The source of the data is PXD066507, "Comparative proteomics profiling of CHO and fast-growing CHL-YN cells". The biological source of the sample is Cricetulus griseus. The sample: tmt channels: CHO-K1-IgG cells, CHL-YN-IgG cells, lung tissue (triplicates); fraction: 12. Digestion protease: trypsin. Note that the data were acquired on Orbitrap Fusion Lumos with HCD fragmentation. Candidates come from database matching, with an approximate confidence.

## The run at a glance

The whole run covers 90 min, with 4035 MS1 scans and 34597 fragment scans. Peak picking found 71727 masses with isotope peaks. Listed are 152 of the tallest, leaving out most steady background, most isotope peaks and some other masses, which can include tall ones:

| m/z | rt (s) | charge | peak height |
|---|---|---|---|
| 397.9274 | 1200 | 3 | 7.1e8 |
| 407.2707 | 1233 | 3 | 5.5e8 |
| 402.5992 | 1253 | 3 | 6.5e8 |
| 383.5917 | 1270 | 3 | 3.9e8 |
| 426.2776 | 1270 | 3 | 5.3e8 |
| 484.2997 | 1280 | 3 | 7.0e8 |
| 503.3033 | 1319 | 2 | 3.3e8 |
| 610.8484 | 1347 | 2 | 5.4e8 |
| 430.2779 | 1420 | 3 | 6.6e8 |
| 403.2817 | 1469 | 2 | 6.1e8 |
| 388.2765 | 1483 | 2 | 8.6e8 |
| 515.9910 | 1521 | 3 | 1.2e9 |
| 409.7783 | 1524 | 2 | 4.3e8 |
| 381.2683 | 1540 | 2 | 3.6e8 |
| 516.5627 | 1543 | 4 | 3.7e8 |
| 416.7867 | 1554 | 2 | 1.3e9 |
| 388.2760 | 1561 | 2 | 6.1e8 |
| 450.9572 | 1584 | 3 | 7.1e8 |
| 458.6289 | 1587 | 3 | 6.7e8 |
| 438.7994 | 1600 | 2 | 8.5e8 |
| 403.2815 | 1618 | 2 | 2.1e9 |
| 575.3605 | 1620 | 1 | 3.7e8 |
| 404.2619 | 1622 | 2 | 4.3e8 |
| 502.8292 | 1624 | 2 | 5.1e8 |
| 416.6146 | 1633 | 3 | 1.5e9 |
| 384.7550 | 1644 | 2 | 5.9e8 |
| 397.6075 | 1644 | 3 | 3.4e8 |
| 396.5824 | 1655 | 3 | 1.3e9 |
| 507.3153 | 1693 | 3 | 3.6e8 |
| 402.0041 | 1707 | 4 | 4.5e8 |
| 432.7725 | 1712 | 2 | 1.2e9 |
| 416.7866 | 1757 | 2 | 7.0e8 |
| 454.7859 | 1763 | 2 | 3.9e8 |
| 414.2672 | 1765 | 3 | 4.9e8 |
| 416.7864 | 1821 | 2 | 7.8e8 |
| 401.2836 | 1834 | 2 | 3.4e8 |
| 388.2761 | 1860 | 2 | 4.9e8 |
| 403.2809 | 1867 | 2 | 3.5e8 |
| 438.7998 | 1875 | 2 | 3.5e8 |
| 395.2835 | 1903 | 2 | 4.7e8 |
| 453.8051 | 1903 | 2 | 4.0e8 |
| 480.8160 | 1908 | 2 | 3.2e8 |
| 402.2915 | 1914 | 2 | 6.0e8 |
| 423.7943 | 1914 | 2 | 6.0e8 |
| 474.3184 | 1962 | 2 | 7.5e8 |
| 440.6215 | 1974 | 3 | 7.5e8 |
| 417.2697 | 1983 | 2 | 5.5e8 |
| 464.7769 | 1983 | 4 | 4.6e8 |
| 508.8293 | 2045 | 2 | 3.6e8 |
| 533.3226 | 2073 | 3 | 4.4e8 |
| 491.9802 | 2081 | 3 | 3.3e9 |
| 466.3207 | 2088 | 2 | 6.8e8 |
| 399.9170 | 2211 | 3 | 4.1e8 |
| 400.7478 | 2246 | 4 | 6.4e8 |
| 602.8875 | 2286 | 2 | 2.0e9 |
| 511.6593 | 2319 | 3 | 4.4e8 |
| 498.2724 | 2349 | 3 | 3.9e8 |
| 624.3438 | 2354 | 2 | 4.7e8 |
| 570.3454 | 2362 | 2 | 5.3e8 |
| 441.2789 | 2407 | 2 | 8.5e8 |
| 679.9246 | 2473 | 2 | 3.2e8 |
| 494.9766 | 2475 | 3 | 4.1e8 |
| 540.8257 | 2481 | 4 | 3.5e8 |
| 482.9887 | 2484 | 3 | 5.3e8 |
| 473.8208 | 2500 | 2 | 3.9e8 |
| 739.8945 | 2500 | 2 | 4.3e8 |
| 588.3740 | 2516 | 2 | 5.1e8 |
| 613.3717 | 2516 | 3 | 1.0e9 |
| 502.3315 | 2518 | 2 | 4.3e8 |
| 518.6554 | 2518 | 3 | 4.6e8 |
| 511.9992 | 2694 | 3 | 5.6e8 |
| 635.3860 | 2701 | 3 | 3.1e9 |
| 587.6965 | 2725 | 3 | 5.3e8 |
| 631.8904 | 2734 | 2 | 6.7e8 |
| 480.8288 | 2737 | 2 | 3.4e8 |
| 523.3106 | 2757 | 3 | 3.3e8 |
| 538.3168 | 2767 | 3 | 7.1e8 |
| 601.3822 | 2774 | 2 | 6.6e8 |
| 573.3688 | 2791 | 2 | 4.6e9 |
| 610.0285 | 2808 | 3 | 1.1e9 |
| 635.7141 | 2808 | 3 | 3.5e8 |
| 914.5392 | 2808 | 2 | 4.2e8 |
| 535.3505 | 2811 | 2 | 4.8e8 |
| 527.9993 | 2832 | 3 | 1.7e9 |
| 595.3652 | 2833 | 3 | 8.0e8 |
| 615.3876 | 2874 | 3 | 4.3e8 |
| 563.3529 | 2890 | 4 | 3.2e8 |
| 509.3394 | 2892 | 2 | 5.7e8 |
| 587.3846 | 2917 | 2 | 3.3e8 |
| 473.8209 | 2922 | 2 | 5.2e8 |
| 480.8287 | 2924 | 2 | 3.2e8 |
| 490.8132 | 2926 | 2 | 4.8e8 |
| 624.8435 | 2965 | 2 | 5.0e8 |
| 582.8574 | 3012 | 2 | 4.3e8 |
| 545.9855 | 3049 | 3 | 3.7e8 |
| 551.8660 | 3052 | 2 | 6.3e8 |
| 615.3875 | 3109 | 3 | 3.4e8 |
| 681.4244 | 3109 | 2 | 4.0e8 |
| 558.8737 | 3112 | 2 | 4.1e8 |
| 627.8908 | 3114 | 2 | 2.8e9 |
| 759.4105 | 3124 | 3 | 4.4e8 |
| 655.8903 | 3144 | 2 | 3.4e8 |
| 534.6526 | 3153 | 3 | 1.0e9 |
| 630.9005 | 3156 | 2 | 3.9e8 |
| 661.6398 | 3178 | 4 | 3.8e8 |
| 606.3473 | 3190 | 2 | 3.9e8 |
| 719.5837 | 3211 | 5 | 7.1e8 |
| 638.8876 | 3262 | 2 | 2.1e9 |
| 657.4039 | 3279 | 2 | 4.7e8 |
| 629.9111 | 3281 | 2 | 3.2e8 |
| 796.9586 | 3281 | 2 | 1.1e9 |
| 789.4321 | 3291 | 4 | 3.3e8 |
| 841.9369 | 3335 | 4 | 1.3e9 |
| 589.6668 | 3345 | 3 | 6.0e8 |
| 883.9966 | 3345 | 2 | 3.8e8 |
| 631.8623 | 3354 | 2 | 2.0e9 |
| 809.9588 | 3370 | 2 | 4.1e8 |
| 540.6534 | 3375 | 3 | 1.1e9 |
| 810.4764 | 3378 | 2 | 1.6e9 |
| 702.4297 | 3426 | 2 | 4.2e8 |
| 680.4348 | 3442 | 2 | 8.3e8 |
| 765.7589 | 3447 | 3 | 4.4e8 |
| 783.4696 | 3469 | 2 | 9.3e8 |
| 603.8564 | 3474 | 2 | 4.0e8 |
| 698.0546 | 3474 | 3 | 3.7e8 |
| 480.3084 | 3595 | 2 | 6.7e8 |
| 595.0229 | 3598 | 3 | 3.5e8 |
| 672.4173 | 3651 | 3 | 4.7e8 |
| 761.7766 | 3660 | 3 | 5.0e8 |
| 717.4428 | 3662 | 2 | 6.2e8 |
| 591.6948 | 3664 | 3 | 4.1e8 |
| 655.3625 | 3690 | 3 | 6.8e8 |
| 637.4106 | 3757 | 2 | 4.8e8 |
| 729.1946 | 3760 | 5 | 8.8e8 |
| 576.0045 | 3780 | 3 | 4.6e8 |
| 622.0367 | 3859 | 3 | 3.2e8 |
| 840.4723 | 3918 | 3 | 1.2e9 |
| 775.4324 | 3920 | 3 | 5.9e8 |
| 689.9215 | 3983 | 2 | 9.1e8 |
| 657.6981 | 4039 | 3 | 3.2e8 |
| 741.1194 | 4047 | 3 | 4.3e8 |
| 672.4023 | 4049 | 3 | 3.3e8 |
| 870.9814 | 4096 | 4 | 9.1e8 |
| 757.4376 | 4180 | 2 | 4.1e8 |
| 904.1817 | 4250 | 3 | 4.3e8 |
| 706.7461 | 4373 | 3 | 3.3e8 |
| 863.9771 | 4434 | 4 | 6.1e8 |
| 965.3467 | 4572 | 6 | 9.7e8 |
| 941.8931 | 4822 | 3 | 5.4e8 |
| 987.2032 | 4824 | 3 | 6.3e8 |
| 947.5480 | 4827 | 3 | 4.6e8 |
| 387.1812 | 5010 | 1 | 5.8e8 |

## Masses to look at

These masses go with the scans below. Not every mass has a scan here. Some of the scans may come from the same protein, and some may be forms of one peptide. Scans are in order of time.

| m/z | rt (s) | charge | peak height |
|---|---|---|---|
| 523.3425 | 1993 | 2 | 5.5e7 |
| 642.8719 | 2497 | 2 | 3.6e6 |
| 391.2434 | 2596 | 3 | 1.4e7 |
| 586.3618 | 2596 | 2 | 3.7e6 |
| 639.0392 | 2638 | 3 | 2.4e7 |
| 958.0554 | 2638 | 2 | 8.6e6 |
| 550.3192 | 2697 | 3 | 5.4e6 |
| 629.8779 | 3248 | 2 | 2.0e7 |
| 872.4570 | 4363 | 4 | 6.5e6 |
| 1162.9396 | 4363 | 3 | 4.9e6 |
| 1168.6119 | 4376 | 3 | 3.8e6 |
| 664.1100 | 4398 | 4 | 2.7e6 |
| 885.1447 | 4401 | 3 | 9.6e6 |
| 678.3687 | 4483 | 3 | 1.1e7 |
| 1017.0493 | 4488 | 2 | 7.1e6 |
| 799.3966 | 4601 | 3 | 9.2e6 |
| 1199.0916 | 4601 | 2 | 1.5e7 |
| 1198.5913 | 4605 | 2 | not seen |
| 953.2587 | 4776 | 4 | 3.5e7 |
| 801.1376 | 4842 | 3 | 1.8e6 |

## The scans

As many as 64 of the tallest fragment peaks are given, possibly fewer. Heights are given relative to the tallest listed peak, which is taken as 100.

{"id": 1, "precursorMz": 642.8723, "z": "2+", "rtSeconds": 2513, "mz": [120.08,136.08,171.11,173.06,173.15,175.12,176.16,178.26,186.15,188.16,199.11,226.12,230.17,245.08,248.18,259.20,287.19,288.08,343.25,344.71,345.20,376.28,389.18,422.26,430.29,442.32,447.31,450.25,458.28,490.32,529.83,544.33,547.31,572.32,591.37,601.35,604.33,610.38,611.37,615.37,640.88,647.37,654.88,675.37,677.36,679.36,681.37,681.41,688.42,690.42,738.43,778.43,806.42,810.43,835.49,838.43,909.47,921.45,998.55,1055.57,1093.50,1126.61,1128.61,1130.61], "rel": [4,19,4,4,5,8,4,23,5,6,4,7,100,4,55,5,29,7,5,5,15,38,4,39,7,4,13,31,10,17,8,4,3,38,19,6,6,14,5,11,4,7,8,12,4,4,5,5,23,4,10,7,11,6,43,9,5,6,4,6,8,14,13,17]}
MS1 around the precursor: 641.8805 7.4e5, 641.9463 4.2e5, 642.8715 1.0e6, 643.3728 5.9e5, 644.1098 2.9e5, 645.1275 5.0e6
Candidates:
  [TMT6plex]-GYPGAYAK[TMT6plex]	confident, 99%
Source protein: Trifunctional purine biosynthetic protein adenosine-3 (Gart, G3GT56)
Fragment matches:
y1 376.28
y2 447.31
y3 610.38
y4 681.41
y5 738.43
y6 835.49
y7 998.55
b1 287.19
b2 450.25
b3 547.31
b4 604.33
b5 675.37
b6 838.43
b7 909.47
y2-NH3 430.29
a1 259.20
a2 422.26
a5 647.37
a6 810.43
PGA internal 226.12
YPGA internal 389.18
imm Y 136.08
whole tag 230.17

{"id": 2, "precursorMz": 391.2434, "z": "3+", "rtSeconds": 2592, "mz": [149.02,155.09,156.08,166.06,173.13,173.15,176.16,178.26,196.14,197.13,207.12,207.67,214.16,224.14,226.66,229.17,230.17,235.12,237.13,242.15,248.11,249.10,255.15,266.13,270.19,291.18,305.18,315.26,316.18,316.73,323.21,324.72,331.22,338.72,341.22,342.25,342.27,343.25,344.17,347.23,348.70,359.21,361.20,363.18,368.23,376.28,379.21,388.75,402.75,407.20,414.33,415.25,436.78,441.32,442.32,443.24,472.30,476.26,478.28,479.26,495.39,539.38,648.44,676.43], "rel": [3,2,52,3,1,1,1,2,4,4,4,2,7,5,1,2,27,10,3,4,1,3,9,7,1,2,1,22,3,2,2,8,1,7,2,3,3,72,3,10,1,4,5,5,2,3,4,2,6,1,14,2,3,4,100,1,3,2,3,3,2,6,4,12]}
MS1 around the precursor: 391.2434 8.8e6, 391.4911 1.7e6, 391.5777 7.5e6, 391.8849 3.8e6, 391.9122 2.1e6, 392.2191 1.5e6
Candidates:
  [TMT6plex]-LVPHQLVH	confident, 99%
Source protein: Cytochrome c oxidase subunit 5B, mitochondrial (LOC100768321, G3H1Q7)
Fragment matches:
y1 156.08
y2 255.15
y3 368.23
b1 343.25
b2 442.32
b3 539.38
b4 676.43
b4²⁺ 338.72
b5²⁺ 402.75
y2-H2O 237.13
y4-H2O 478.28
y4-NH3 479.26
a1 315.26
a2 414.33
a4 648.44
VP internal 197.13
PH-CO internal 207.12
QL-CO internal 214.16
PH internal 235.12
QL internal 242.15
HQ internal 266.13
QLV internal 341.22
PHQ internal 363.18
HQL internal 379.21
PHQL internal 476.26
whole tag 230.17

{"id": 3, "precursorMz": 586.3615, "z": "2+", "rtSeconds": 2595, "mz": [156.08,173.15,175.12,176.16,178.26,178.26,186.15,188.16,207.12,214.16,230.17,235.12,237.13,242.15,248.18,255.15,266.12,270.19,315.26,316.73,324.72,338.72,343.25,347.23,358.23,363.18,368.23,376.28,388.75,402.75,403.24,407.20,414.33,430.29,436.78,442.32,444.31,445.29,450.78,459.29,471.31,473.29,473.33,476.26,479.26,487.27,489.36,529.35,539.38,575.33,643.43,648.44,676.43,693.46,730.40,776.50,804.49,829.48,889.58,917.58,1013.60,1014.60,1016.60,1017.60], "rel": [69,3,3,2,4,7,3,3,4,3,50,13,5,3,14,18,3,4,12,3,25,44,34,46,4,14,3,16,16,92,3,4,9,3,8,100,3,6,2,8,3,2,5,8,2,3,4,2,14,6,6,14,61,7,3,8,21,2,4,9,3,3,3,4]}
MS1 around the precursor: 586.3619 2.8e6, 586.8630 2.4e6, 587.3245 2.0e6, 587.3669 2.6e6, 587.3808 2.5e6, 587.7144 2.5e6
The same neutral mass as scan 2, in a different charge state and at about the same time. Shared peaks include that scan's b2, b3, b4, b4²⁺, b5²⁺, y1, y2 and y3.
Candidates:
  [TMT6plex]-LVPHQLVH	confident, 99%
Source protein: Cytochrome c oxidase subunit 5B, mitochondrial (LOC100768321, G3H1Q7)
Fragment matches:
y1 156.08
y2 255.15
y3 368.23
y6 730.40
y7 829.48
b1 343.25
b2 442.32
b3 539.38
b4 676.43
b4²⁺ 338.72
b5 804.49
b5²⁺ 402.75
b6 917.58
b6²⁺ 459.29
y2-H2O 237.13
y4-NH3 479.26
b6-NH3²⁺ 450.78
a1 315.26
a2 414.33
a4 648.44
a5 776.50
a6 889.58
PH-CO internal 207.12
QL-CO internal 214.16
PH internal 235.12
QL internal 242.15
HQ internal 266.12
PHQ internal 363.18
PHQL internal 476.26
PHQLV internal 575.33
whole tag 230.17

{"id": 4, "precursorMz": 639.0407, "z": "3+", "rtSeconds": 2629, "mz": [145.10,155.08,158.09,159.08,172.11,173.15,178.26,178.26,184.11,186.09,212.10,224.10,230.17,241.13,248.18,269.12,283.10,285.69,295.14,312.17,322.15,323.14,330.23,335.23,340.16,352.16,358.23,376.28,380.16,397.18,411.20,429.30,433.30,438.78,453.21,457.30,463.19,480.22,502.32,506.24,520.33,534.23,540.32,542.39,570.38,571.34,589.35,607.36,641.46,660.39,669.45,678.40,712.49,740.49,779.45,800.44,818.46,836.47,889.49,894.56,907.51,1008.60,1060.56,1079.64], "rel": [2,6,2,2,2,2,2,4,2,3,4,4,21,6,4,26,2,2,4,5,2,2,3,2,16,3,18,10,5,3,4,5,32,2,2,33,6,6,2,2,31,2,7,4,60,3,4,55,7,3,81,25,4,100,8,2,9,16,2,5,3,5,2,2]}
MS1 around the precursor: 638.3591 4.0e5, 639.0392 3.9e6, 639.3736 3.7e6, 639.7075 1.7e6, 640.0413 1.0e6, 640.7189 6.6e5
Candidates:
  [TMT6plex]-QVLVAPGNAGTASSGK[TMT6plex]	confident, 99%
Source protein: Trifunctional purine biosynthetic protein adenosine-3 (Gart, G3GT56)
Fragment matches:
y1 376.28
y2 433.30
y3 520.33
y4 607.36
y5 678.40
y6 779.45
y7 836.47
y8 907.51
b1 358.23
b2 457.30
b3 570.38
b4 669.45
b5 740.49
b7 894.56
b8 1008.60
b9 1079.64
y3-H2O 502.32
y4-H2O 589.35
y5-H2O 660.39
y7-H2O 818.46
y8-H2O 889.49
y10-H2O 1060.56
a1 330.23
a2 429.30
a3 542.39
a4 641.46
a5 712.49
PG internal 155.08
NA-CO internal 158.09
GT internal 159.08
NA internal 186.09
PGN internal 269.12
APGN internal 340.16
PGNAG internal 397.18
whole tag 230.17

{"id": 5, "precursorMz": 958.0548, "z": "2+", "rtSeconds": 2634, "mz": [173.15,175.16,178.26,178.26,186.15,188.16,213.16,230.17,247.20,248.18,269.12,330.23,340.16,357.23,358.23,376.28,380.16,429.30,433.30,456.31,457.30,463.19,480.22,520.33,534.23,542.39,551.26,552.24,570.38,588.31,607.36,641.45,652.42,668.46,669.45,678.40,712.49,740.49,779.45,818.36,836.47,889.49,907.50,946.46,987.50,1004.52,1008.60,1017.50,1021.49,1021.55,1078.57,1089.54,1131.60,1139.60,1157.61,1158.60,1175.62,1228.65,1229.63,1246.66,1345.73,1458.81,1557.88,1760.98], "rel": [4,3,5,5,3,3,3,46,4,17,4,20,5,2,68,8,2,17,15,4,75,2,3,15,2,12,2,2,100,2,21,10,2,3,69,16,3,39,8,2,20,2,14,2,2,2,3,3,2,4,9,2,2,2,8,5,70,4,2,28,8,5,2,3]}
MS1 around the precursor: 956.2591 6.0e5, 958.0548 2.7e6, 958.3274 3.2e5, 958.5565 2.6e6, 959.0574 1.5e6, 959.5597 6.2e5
The same neutral mass as scan 4, at another charge and at about the same time. Shared peaks include scan 4's y1, y2, y3, y4, y5, y6, y7 and y8.
Candidates:
  [TMT6plex]-QVLVAPGNAGTASSGK[TMT6plex]	confident, 99%
Source protein: Trifunctional purine biosynthetic protein adenosine-3 (Gart, G3GT56)
Fragment matches:
y1 376.28
y2 433.30
y3 520.33
y4 607.36
y5 678.40
y6 779.45
y7 836.47
y8 907.50
y9 1021.55
y10 1078.57
y11 1175.62
y11²⁺ 588.31
y12 1246.66
y13 1345.73
y14 1458.81
y15 1557.88
b1 358.23
b2 457.30
b3 570.38
b4 669.45
b5 740.49
b8 1008.60
y8-H2O 889.49
y9-NH3 1004.52
y11-H2O 1157.61
y11-NH3 1158.60
y12-H2O 1228.65
y12-NH3 1229.63
b4-NH3 652.42
a1 330.23
a2 429.30
a3 542.39
a4 641.45
a5 712.49
VL internal 213.16
PGN internal 269.12
APGN internal 340.16
whole tag 230.17

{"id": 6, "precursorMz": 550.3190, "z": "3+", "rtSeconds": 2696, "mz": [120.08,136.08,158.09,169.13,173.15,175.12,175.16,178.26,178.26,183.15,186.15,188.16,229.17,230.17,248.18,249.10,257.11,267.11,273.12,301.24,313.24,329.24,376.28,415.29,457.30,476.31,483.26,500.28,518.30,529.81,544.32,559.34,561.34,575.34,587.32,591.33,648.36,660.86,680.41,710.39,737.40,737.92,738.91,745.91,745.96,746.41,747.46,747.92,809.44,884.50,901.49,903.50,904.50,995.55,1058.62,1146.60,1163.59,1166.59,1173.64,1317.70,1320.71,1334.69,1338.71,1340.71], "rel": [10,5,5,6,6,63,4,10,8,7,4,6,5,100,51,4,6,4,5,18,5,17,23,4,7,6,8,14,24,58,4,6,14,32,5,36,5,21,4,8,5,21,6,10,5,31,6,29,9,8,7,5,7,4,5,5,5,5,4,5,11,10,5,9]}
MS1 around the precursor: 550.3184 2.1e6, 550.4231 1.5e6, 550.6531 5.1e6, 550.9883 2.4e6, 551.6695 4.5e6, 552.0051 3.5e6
Candidates:
  [TMT6plex]-VFN[Deamidated]GSGK[TMT6plex]PIDR	confident, 99%
Source protein: Vacuolar proton pump subunit B (Atp6v1b2, A0A061IQ35)
Fragment matches:
y1 175.12
y4 500.28
y8 1058.62
y8²⁺ 529.81
y9 1173.64
y9²⁺ 587.32
y10 1320.71
y10²⁺ 660.86
b1 329.24
b2 476.31
b3 591.33
b4 648.36
b7²⁺ 575.34
b9²⁺ 680.41
b10²⁺ 737.92
y1-NH3 158.09
y2-NH3 273.12
y4-NH3 483.26
a1 301.24
precursor-H2O³⁺ 544.32
GK[TMT6plex] internal 415.29
GSGK[TMT6plex] internal 559.34
imm F 120.08
whole tag 230.17

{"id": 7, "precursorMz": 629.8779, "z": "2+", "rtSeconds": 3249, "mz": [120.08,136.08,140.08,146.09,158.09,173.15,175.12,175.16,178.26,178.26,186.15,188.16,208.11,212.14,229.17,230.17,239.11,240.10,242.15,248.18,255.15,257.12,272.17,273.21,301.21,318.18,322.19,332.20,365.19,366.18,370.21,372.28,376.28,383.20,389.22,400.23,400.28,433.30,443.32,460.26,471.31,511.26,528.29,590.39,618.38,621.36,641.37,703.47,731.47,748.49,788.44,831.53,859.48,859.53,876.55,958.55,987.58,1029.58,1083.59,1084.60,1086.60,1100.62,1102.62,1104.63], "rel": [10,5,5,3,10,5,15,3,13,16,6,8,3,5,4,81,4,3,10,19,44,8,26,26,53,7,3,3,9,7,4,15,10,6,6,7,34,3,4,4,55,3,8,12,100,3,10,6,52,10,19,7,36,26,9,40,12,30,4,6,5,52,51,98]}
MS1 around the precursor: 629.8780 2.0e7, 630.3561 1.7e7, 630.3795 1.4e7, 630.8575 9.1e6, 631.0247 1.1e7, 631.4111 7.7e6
Candidates:
  [TMT6plex]-AVAFLQQPR	confident, 99%
Source protein: Trifunctional purine biosynthetic protein adenosine-3 (Gart, G3GT56)
Fragment matches:
y1 175.12
y2 272.17
y3 400.23
y4 528.29
y5 641.37
y6 788.44
y7 859.48
y8 958.55
b1 301.21
b2 400.28
b3 471.31
b4 618.38
b5 731.47
b6 859.53
b7 987.58
y1-NH3 158.09
y2-NH3 255.15
y3-NH3 383.20
y4-NH3 511.26
a1 273.21
a2 372.28
a3 443.32
a4 590.39
a5 703.47
a6 831.53
precursor-NH3²⁺ 621.36
LQ internal 242.15
QQ internal 257.12
VAF internal 318.18
AFL internal 332.20
LQQ internal 370.21
FLQ internal 389.22
AFLQ internal 460.26
imm F 120.08
whole tag 230.17

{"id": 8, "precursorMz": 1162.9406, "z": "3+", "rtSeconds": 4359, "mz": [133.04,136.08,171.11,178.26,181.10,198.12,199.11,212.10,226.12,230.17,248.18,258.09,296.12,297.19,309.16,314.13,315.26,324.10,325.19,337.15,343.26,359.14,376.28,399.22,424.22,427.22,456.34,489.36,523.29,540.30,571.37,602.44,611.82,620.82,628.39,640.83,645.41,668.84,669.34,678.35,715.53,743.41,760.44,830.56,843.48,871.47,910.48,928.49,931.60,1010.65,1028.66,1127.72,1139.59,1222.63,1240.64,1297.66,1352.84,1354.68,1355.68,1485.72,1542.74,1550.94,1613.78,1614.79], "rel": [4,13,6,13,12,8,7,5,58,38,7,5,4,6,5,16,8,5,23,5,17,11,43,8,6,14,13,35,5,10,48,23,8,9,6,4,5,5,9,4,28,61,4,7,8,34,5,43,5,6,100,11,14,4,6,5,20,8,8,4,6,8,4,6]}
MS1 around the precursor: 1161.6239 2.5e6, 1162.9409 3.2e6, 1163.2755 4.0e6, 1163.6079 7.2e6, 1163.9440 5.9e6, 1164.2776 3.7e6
Candidates:
  [TMT6plex]-LLDGDQGPNTGGMGAYC[Carbamidomethyl]PTPQVPTDLLLK[TMT6plex]	confident, 99%
Source protein: Trifunctional purine biosynthetic protein adenosine-3 (Gart, G3GT56)
Fragment matches:
y1 376.28
y2 489.36
y3 602.44
y4 715.53
y5 830.56
y6 931.60
y7 1028.66
y8 1127.72
y10 1352.84
y12 1550.94
b1 343.26
b2 456.34
b3 571.37
b4 628.39
b5 743.41
b6 871.47
b7 928.49
b9 1139.59
b10 1240.64
b11 1297.66
b12 1354.68
b13 1485.72
b14 1542.74
b15 1613.78
y7-H2O 1010.65
b7-H2O 910.48
b10-H2O 1222.63
a1 315.26
a6 843.48
PT-CO internal 171.11
PT-H2O internal 181.10
PQ-CO internal 198.12
PT internal 199.11
PN internal 212.10
PQ internal 226.12
C[Carbamidomethyl]P internal 258.09
PTD-H2O internal 296.12
PTD internal 314.13
YC[Carbamidomethyl] internal 324.10
PQV internal 325.19
C[Carbamidomethyl]PT internal 359.14
PTPQ internal 424.22
PTDL internal 427.22
PTPQV internal 523.29
PTDLL internal 540.30
imm C(cam) 133.04
imm Y 136.08
whole tag 230.17
b12+i 1355.68
b15+i 1614.79

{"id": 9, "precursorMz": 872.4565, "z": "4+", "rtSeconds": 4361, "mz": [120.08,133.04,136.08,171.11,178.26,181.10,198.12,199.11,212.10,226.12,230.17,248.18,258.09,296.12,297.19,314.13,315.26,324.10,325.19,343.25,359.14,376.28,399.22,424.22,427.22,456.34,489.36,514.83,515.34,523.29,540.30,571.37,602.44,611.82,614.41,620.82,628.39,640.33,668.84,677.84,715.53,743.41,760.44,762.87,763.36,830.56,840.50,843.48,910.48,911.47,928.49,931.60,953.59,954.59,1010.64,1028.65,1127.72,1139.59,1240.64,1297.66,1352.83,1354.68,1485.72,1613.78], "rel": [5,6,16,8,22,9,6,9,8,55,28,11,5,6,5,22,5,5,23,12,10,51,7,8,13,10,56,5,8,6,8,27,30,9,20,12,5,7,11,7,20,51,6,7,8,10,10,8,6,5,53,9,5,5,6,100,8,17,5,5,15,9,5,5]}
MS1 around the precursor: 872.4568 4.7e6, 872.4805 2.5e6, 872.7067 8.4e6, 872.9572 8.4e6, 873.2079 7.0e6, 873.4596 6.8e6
Same neutral mass as scan 8, in a different charge state and at about the same time. Shared peaks include scan 8's y2, y3, y4, y5, y6, y7, y8 and y10.
Candidates:
  [TMT6plex]-LLDGDQGPNTGGMGAYC[Carbamidomethyl]PTPQVPTDLLLK[TMT6plex]	confident, 99%
Source protein: Trifunctional purine biosynthetic protein adenosine-3 (Gart, G3GT56)
Fragment matches:
y1 376.28
y2 489.36
y3 602.44
y4 715.53
y5 830.56
y6 931.60
y7 1028.65
y7²⁺ 514.83
y8 1127.72
y10 1352.83
b1 343.25
b2 456.34
b3 571.37
b4 628.39
b5 743.41
b7 928.49
b9 1139.59
b10 1240.64
b11 1297.66
b12 1354.68
b13 1485.72
b15 1613.78
y7-H2O 1010.64
b7-H2O 910.48
b7-NH3 911.47
a1 315.26
PT-CO internal 171.11
PT-H2O internal 181.10
PQ-CO internal 198.12
PT internal 199.11
PN internal 212.10
PQ internal 226.12
C[Carbamidomethyl]P internal 258.09
PTD-H2O internal 296.12
PTD internal 314.13
YC[Carbamidomethyl] internal 324.10
PQV internal 325.19
C[Carbamidomethyl]PT internal 359.14
PTPQ internal 424.22
PTDL internal 427.22
PTPQV internal 523.29
PTDLL internal 540.30
imm C(cam) 133.04
imm Y 136.08
whole tag 230.17

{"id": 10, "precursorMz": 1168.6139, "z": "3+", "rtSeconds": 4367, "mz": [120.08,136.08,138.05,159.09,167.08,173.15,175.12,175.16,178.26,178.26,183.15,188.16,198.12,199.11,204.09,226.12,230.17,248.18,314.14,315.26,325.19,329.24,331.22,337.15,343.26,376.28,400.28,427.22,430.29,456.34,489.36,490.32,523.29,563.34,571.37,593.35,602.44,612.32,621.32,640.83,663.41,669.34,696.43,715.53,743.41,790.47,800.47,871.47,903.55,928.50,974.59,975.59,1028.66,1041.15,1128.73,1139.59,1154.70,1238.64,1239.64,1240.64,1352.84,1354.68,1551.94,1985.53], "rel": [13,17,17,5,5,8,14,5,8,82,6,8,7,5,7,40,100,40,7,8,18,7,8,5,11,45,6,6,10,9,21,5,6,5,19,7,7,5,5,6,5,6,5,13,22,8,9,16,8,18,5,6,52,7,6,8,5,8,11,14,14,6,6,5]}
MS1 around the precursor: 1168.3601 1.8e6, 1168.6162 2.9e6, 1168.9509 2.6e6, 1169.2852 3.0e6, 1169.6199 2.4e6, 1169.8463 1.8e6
Candidates:
  [TMT6plex]-LLDGDQGPNTGGM[Oxidation]GAYC[Carbamidomethyl]PTPQVPTDLLLK[TMT6plex] isolated at M+1	likely, 80%
  [TMT6plex]-LLDGDQGPNTGGMGAYC[Carbamidomethyl]P[Oxidation]TPQVPTDLLLK[TMT6plex] isolated at M+1	unlikely, 10%
Positional isomers that this scan does not fully resolve.
Source protein: Trifunctional purine biosynthetic protein adenosine-3 (Gart, G3GT56)
Fragment matches (best match):
y1 376.28
y2 489.36
y3 602.44
y4 715.53
y7 1028.66
y10 1352.84
y21²⁺ 1239.64
b1 343.26
b2 456.34
b3 571.37
b5 743.41
b6 871.47
b7 928.50
b9 1139.59
b10 1240.64
b12 1354.68
a1 315.26
PTD internal 314.14
PQV internal 325.19
PTDL internal 427.22
PTPQV internal 523.29
imm Y 136.08
whole tag 230.17

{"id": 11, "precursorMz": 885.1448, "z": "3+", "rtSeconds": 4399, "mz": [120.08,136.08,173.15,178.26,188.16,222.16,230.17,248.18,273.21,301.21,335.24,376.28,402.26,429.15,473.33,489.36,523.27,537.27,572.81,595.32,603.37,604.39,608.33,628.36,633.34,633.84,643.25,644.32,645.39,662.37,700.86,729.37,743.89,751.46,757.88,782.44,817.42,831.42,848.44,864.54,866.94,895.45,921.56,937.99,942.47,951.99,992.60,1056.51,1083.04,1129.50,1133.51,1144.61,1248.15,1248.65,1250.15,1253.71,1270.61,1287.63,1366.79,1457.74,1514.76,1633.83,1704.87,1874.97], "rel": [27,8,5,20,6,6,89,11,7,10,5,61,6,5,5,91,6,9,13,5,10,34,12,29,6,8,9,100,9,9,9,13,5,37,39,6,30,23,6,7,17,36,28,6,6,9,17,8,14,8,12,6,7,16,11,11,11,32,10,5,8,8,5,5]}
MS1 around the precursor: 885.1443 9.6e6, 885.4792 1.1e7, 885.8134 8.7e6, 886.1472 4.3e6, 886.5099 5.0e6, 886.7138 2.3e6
Candidates:
  [TMT6plex]-ATSRPGC[Carbamidomethyl]NVDLGGFAGLFDLK[TMT6plex]	confident, 99%
Source protein: Trifunctional purine biosynthetic protein adenosine-3 (Gart, G3GT56)
Fragment matches:
y1 376.28
y2 489.36
y3 604.39
y4 751.46
y5 864.54
y6 921.56
y7 992.60
y10 1253.71
y11 1366.79
b1 301.21
b2 402.26
b4 645.39
b8²⁺ 537.27
b10 1287.63
b10²⁺ 644.32
b11²⁺ 700.86
b12 1457.74
b12²⁺ 729.37
b13 1514.76
b13²⁺ 757.88
b14²⁺ 831.42
b15²⁺ 866.94
b16²⁺ 895.45
b17²⁺ 951.99
b19²⁺ 1083.04
b4-NH3 628.36
b6-NH3 782.44
b7-NH3 942.47
b8-NH3 1056.51
b10-NH3 1270.61
a1 273.21
PGC[Carbamidomethyl]N internal 429.15
PGC[Carbamidomethyl]NVD internal 643.25
imm F 120.08
whole tag 230.17

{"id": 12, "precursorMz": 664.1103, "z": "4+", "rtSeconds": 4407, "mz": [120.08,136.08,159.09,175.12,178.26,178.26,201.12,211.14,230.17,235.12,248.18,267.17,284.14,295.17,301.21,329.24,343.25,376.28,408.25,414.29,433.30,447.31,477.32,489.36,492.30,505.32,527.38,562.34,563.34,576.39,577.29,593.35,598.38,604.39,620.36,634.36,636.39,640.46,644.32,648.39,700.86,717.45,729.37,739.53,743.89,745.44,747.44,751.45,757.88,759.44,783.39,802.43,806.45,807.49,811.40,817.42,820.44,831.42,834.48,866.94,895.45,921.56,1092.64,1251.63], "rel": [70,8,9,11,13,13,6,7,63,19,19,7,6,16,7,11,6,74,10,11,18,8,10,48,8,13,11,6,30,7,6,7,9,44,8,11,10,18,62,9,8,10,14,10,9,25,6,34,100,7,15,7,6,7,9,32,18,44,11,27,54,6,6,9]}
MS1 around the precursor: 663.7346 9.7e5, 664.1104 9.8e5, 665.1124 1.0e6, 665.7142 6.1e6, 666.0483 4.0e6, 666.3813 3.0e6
Same neutral mass as scan 11, in a different charge state and at about the same time. Shared peaks include scan 11's b14²⁺, b15²⁺, b16²⁺, y1, y2, y3, y4 and y6.
Candidates:
  [TMT6plex]-ATSRPGC[Carbamidomethyl]NVDLGGFAGLFDLK[TMT6plex]	confident, 99%
Source protein: Trifunctional purine biosynthetic protein adenosine-3 (Gart, G3GT56)
Fragment matches:
y1 376.28
y2 489.36
y3 604.39
y4 751.45
y6 921.56
b1 301.21
b10²⁺ 644.32
b11²⁺ 700.86
b12²⁺ 729.37
b13²⁺ 757.88
b14²⁺ 831.42
b15²⁺ 866.94
b16²⁺ 895.45
imm F 120.08
whole tag 230.17
Looks chimeric with: [TMT6plex]-ILALVPETIHEELQR, charge 3, m/z 664.06; its peaks: y1 175.12, b3 527.38, b4 640.46, b5 739.53, y6 811.40, y10 1251.63

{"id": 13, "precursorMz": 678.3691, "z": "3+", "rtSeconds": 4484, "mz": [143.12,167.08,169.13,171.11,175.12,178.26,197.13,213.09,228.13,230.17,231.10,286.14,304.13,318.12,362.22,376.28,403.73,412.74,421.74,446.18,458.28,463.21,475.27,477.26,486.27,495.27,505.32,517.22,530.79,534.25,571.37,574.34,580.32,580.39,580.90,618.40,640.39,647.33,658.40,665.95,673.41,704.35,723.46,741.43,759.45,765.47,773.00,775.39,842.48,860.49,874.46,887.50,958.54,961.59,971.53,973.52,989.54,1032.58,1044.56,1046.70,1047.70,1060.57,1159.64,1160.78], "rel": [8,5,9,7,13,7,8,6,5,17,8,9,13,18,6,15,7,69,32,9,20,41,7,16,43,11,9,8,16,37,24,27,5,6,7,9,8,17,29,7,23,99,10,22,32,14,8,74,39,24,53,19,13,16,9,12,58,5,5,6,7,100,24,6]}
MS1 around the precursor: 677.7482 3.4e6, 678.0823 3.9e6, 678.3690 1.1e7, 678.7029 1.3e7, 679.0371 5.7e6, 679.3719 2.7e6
Candidates:
  [TMT6plex]-LDLSTTEAVVAGIAGAC[Carbamidomethyl]R	confident, 99%
Source protein: Trifunctional purine biosynthetic protein adenosine-3 (Gart, G3GT56)
Fragment matches:
y1 175.12
y4 463.21
y5 534.25
y6 647.33
y7 704.35
y8 775.39
y9 874.46
y10 973.52
y11 1044.56
b2 458.28
b3 571.37
b4 658.40
b5 759.45
b6 860.49
b7 989.54
b8 1060.57
b9 1159.64
y2-NH3 318.12
y4-NH3 446.18
y5-NH3 517.22
b4-H2O 640.39
b5-H2O 741.43
b6-H2O 842.48
b7-H2O 971.53
a8 1032.58
AV-CO internal 143.12
AV internal 171.11
TE-H2O internal 213.09
VAG internal 228.13
TE internal 231.10
whole tag 230.17

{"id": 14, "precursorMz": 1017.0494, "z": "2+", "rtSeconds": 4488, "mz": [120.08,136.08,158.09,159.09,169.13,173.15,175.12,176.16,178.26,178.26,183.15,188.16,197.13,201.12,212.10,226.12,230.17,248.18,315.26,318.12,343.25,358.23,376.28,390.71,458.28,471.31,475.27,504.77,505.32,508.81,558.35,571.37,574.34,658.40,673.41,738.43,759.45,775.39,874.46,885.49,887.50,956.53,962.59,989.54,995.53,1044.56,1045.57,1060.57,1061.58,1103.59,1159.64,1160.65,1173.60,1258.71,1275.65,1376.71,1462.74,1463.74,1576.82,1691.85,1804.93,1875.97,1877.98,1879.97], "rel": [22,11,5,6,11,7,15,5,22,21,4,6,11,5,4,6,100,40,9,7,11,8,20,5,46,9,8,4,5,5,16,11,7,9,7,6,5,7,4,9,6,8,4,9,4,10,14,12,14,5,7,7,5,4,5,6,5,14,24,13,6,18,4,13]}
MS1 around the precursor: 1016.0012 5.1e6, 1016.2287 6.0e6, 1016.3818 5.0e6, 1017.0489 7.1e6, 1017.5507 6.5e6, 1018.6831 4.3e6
The same neutral mass as scan 13, in a different charge state and at about the same time. Shared peaks include that scan's b5, b7, b8, b9, y1, y8, y9 and y11.
Candidates:
  [TMT6plex]-LDLSTTEAVVAGIAGAC[Carbamidomethyl]R	confident, 99%
Source protein: Trifunctional purine biosynthetic protein adenosine-3 (Gart, G3GT56)
Fragment matches:
y1 175.12
y8 775.39
y9 874.46
y11 1044.56
y12 1173.60
y15 1462.74
b1 343.25
b2 458.28
b3 571.37
b4 658.40
b5 759.45
b7 989.54
b8 1060.57
b9 1159.64
b10 1258.71
y1-NH3 158.09
y2-NH3 318.12
a1 315.26
whole tag 230.17
b8+i 1061.58
b9+i 1160.65

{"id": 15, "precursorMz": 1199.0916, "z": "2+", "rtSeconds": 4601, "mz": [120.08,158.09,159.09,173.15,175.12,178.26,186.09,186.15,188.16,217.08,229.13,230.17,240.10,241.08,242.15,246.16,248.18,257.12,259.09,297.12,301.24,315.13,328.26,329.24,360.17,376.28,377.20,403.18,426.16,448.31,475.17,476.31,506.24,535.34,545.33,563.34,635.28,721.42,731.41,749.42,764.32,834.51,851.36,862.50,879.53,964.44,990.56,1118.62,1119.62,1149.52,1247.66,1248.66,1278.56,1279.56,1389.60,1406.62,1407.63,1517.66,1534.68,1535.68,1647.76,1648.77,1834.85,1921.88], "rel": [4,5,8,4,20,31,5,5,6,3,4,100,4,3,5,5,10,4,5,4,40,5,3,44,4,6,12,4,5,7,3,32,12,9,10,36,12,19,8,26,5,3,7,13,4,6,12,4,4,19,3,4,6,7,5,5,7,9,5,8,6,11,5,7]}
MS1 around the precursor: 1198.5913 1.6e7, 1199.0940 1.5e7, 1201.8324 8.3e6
Candidates:
  [TMT6plex]-VFSWLQQEGQLSEEEMAR isolated at M+1	confident, 99%
Source protein: Trifunctional purine biosynthetic protein adenosine-3 (Gart, G3GT56)
Fragment matches:
y1 175.12
y2 246.16
y3 377.20
y4 506.24
y5 635.28
y6 764.32
y7 851.36
y8 964.44
y10 1149.52
y11 1278.56
y12 1406.62
y13 1534.68
y14 1647.76
b1 329.24
b2 476.31
b3 563.34
b4 749.42
b5 862.50
b6 990.56
b7 1118.62
b8 1247.66
y1-NH3 158.09
y2-NH3 229.13
y3-NH3 360.17
y12-NH3 1389.60
y13-NH3 1517.66
b3-H2O 545.33
b4-H2O 731.41
a1 301.24
a2 448.31
a3 535.34
a4 721.42
a5 834.51
GQ internal 186.09
SE internal 217.08
EE-H2O internal 241.08
LQ internal 242.15
QQ internal 257.12
EE internal 259.09
QEG-H2O internal 297.12
QEG internal 315.13
SEEE internal 475.17
imm F 120.08
imm W 159.09
whole tag 230.17
b7+i 1119.62
b8+i 1248.66
y11+i 1279.56
y12+i 1407.63
y13+i 1535.68
y14+i 1648.77

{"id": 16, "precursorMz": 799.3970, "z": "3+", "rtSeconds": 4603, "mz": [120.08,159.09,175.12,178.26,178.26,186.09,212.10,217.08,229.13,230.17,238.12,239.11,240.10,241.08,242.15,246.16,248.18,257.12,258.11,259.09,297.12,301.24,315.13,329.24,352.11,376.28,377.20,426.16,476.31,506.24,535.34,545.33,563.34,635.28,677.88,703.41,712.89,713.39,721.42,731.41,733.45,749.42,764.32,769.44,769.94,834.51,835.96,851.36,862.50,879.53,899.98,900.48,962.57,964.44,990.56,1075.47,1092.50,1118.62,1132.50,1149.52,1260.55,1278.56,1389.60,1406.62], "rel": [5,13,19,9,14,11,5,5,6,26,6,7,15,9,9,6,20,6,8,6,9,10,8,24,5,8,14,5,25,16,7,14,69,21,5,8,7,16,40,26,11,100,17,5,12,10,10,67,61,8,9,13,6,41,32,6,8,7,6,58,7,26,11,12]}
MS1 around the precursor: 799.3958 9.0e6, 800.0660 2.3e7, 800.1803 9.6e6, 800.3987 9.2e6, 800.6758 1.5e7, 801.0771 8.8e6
Candidates:
  [TMT6plex]-VFSWLQQEGQLSEEEMAR	confident, 99%
Source protein: Trifunctional purine biosynthetic protein adenosine-3 (Gart, G3GT56)
Fragment matches:
y1 175.12
y2 246.16
y3 377.20
y4 506.24
y5 635.28
y6 764.32
y7 851.36
y8 964.44
y9 1092.50
y10 1149.52
y11 1278.56
y12 1406.62
b1 329.24
b2 476.31
b3 563.34
b4 749.42
b5 862.50
b6 990.56
b7 1118.62
y2-NH3 229.13
y9-NH3 1075.47
y10-NH3 1132.50
y11-H2O 1260.55
y12-NH3 1389.60
b3-H2O 545.33
b4-H2O 731.41
a1 301.24
a3 535.34
a4 721.42
a5 834.51
a6 962.57
GQ internal 186.09
SE internal 217.08
QE-H2O internal 240.10
EE-H2O internal 241.08
LQ internal 242.15
QQ internal 257.12
QE internal 258.11
EE internal 259.09
QEG-H2O internal 297.12
QEG internal 315.13
imm F 120.08
imm W 159.09
whole tag 230.17

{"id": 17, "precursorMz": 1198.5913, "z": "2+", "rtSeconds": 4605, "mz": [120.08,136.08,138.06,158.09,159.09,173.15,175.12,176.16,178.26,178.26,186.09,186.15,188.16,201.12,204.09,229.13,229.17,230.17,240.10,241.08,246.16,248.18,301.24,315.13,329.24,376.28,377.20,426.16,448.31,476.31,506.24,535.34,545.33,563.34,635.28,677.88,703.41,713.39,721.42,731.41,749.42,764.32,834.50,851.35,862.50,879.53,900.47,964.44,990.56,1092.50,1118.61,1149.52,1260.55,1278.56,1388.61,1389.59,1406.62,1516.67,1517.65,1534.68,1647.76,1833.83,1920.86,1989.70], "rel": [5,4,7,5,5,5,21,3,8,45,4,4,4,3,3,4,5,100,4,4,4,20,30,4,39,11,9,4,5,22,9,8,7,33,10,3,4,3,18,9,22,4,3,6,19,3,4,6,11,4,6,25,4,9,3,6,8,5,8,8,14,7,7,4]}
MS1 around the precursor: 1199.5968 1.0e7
Same neutral mass as scan 16, in a different charge state and at about the same time. The peaks in common include that scan's y5, y6, y7, y8, y9, y10, y11 and y12.
Candidates:
  [TMT6plex]-VFSWLQQEGQLSEEEMAR	confident, 99%
Source protein: Trifunctional purine biosynthetic protein adenosine-3 (Gart, G3GT56)
Fragment matches:
y1 175.12
y2 246.16
y3 377.20
y4 506.24
y5 635.28
y6 764.32
y7 851.35
y8 964.44
y9 1092.50
y10 1149.52
y11 1278.56
y12 1406.62
y13 1534.68
y14 1647.76
y15 1833.83
y16 1920.86
b1 329.24
b2 476.31
b3 563.34
b4 749.42
b5 862.50
b6 990.56
b7 1118.61
y1-NH3 158.09
y2-NH3 229.13
y11-H2O 1260.55
y12-H2O 1388.61
y12-NH3 1389.59
y13-H2O 1516.67
y13-NH3 1517.65
b3-H2O 545.33
b4-H2O 731.41
a1 301.24
a2 448.31
a3 535.34
a4 721.42
a5 834.50
GQ internal 186.09
LS internal 201.12
QEG internal 315.13
imm F 120.08
imm W 159.09
whole tag 230.17

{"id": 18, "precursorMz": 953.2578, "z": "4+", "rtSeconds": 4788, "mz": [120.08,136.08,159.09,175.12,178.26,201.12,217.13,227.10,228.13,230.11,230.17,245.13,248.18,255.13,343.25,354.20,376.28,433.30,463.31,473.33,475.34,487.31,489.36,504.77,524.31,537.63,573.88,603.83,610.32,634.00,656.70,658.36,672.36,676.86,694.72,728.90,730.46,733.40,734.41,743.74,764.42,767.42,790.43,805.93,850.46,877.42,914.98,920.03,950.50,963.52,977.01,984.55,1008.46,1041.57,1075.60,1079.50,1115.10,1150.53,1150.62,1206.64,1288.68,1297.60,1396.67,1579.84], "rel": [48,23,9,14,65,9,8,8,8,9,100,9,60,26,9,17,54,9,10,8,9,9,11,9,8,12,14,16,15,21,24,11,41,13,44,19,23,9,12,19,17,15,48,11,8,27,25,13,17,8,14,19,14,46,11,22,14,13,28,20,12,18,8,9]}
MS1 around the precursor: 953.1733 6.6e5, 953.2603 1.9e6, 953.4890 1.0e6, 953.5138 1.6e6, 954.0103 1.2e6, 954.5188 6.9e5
Candidates:
  [TMT6plex]-K[TMT6plex]SK[TMT6plex]DVVDYSEENFAIVFAAMGVNMETAR isolated at M+1	confident, 99%
Source protein: Vacuolar proton pump subunit B (Atp6v1b2, A0A061IQ35)
Fragment matches:
y1 175.12
y8 877.42
y9 1008.46
y10 1079.50
y11 1150.53
y12 1297.60
y13 1396.67
b4²⁺ 573.88
b7²⁺ 730.46
b7³⁺ 487.31
b10²⁺ 920.03
b11²⁺ 984.55
b11³⁺ 656.70
b12²⁺ 1041.57
b12³⁺ 694.72
b13²⁺ 1115.10
b13³⁺ 743.74
b14²⁺ 1150.62
b14³⁺ 767.42
y4-NH3²⁺ 230.11
imm F 120.08
imm Y 136.08
whole tag 230.17

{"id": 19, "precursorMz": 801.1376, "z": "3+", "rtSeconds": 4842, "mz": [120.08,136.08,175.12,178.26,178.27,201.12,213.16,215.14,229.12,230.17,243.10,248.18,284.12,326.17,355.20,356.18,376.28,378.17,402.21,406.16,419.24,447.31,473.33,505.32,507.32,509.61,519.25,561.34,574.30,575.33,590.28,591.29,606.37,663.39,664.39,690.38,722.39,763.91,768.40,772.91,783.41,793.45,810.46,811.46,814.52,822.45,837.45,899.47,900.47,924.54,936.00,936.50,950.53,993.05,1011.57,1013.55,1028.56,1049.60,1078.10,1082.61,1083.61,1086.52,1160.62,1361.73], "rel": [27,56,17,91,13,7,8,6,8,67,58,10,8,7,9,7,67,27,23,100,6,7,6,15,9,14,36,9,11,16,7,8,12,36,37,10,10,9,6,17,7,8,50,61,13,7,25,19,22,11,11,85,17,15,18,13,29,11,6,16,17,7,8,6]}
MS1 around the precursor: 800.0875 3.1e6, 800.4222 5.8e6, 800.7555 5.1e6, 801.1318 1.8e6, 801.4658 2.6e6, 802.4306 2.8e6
Candidates:
  [TMT6plex]-VLTVTAVGENLVSALEEAK[TMT6plex]	possible, 60%
Source protein: Trifunctional purine biosynthetic protein adenosine-3 (Gart, G3GT56), if the peptide is right
Fragment matches:
y1 376.28
y2 447.31
b6 814.52
y18-NH3²⁺ 1028.56
whole tag 230.17

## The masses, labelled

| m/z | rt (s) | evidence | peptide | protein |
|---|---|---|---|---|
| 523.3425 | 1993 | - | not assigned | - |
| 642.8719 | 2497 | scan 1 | [TMT6plex]-GYPGAYAK[TMT6plex] | Gart |
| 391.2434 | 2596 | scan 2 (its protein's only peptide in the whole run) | [TMT6plex]-LVPHQLVH | Cytochrome c oxidase subunit 5B, mitochondrial (G3H1Q7) (rests on one peptide) |
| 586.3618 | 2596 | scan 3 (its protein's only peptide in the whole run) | [TMT6plex]-LVPHQLVH | Cytochrome c oxidase subunit 5B, mitochondrial (G3H1Q7) (rests on one peptide) |
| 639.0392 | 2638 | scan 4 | [TMT6plex]-QVLVAPGNAGTASSGK[TMT6plex] | Gart |
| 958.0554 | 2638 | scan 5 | [TMT6plex]-QVLVAPGNAGTASSGK[TMT6plex] | Gart |
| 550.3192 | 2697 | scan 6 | [TMT6plex]-VFN[Deamidated]GSGK[TMT6plex]PIDR | Atp6v1b2 |
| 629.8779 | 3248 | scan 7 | [TMT6plex]-AVAFLQQPR | Gart |
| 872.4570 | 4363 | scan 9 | [TMT6plex]-LLDGDQGPNTGGMGAYC[Carbamidomethyl]PTPQVPTDLLLK[TMT6plex] | Gart |
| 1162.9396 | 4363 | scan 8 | [TMT6plex]-LLDGDQGPNTGGMGAYC[Carbamidomethyl]PTPQVPTDLLLK[TMT6plex] | Gart |
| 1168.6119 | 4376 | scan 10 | [TMT6plex]-LLDGDQGPNTGGM[Oxidation]GAYC[Carbamidomethyl]PTPQVPTDLLLK[TMT6plex] isolated at M+1 (site uncertain) | Gart |
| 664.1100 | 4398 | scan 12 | [TMT6plex]-ATSRPGC[Carbamidomethyl]NVDLGGFAGLFDLK[TMT6plex] | Gart |
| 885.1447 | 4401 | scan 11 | [TMT6plex]-ATSRPGC[Carbamidomethyl]NVDLGGFAGLFDLK[TMT6plex] | Gart |
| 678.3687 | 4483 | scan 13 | [TMT6plex]-LDLSTTEAVVAGIAGAC[Carbamidomethyl]R | Gart |
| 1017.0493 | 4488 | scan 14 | [TMT6plex]-LDLSTTEAVVAGIAGAC[Carbamidomethyl]R | Gart |
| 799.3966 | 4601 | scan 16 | [TMT6plex]-VFSWLQQEGQLSEEEMAR | Gart |
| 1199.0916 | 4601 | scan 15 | [TMT6plex]-VFSWLQQEGQLSEEEMAR isolated at M+1 | Gart |
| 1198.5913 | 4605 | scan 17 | [TMT6plex]-VFSWLQQEGQLSEEEMAR | Gart |
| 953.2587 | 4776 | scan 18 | [TMT6plex]-K[TMT6plex]SK[TMT6plex]DVVDYSEENFAIVFAAMGVNMETAR isolated at M+1 | Atp6v1b2 |
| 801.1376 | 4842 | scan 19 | [TMT6plex]-VLTVTAVGENLVSALEEAK[TMT6plex] (uncertain) | Gart, if the peptide is right |

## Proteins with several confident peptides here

- Scans 1, 4, 5, 7, 8, 9, 10, 11, 12, 13, 14, 15, 16 and 17: 7 peptides of Trifunctional purine biosynthetic protein adenosine-3 (Gart, G3GT56). These scans cover residues 29-44, 221-249, 343-350, 425-433, 460-480, 543-560 and 712-729 of its 1010 residues. Scan 19 may belong here too.
- Scans 6 and 18: 2 peptides of Vacuolar proton pump subunit B (Atp6v1b2, A0A061IQ35). These scans cover residues 131-141 and 215-242 of its 511 residues.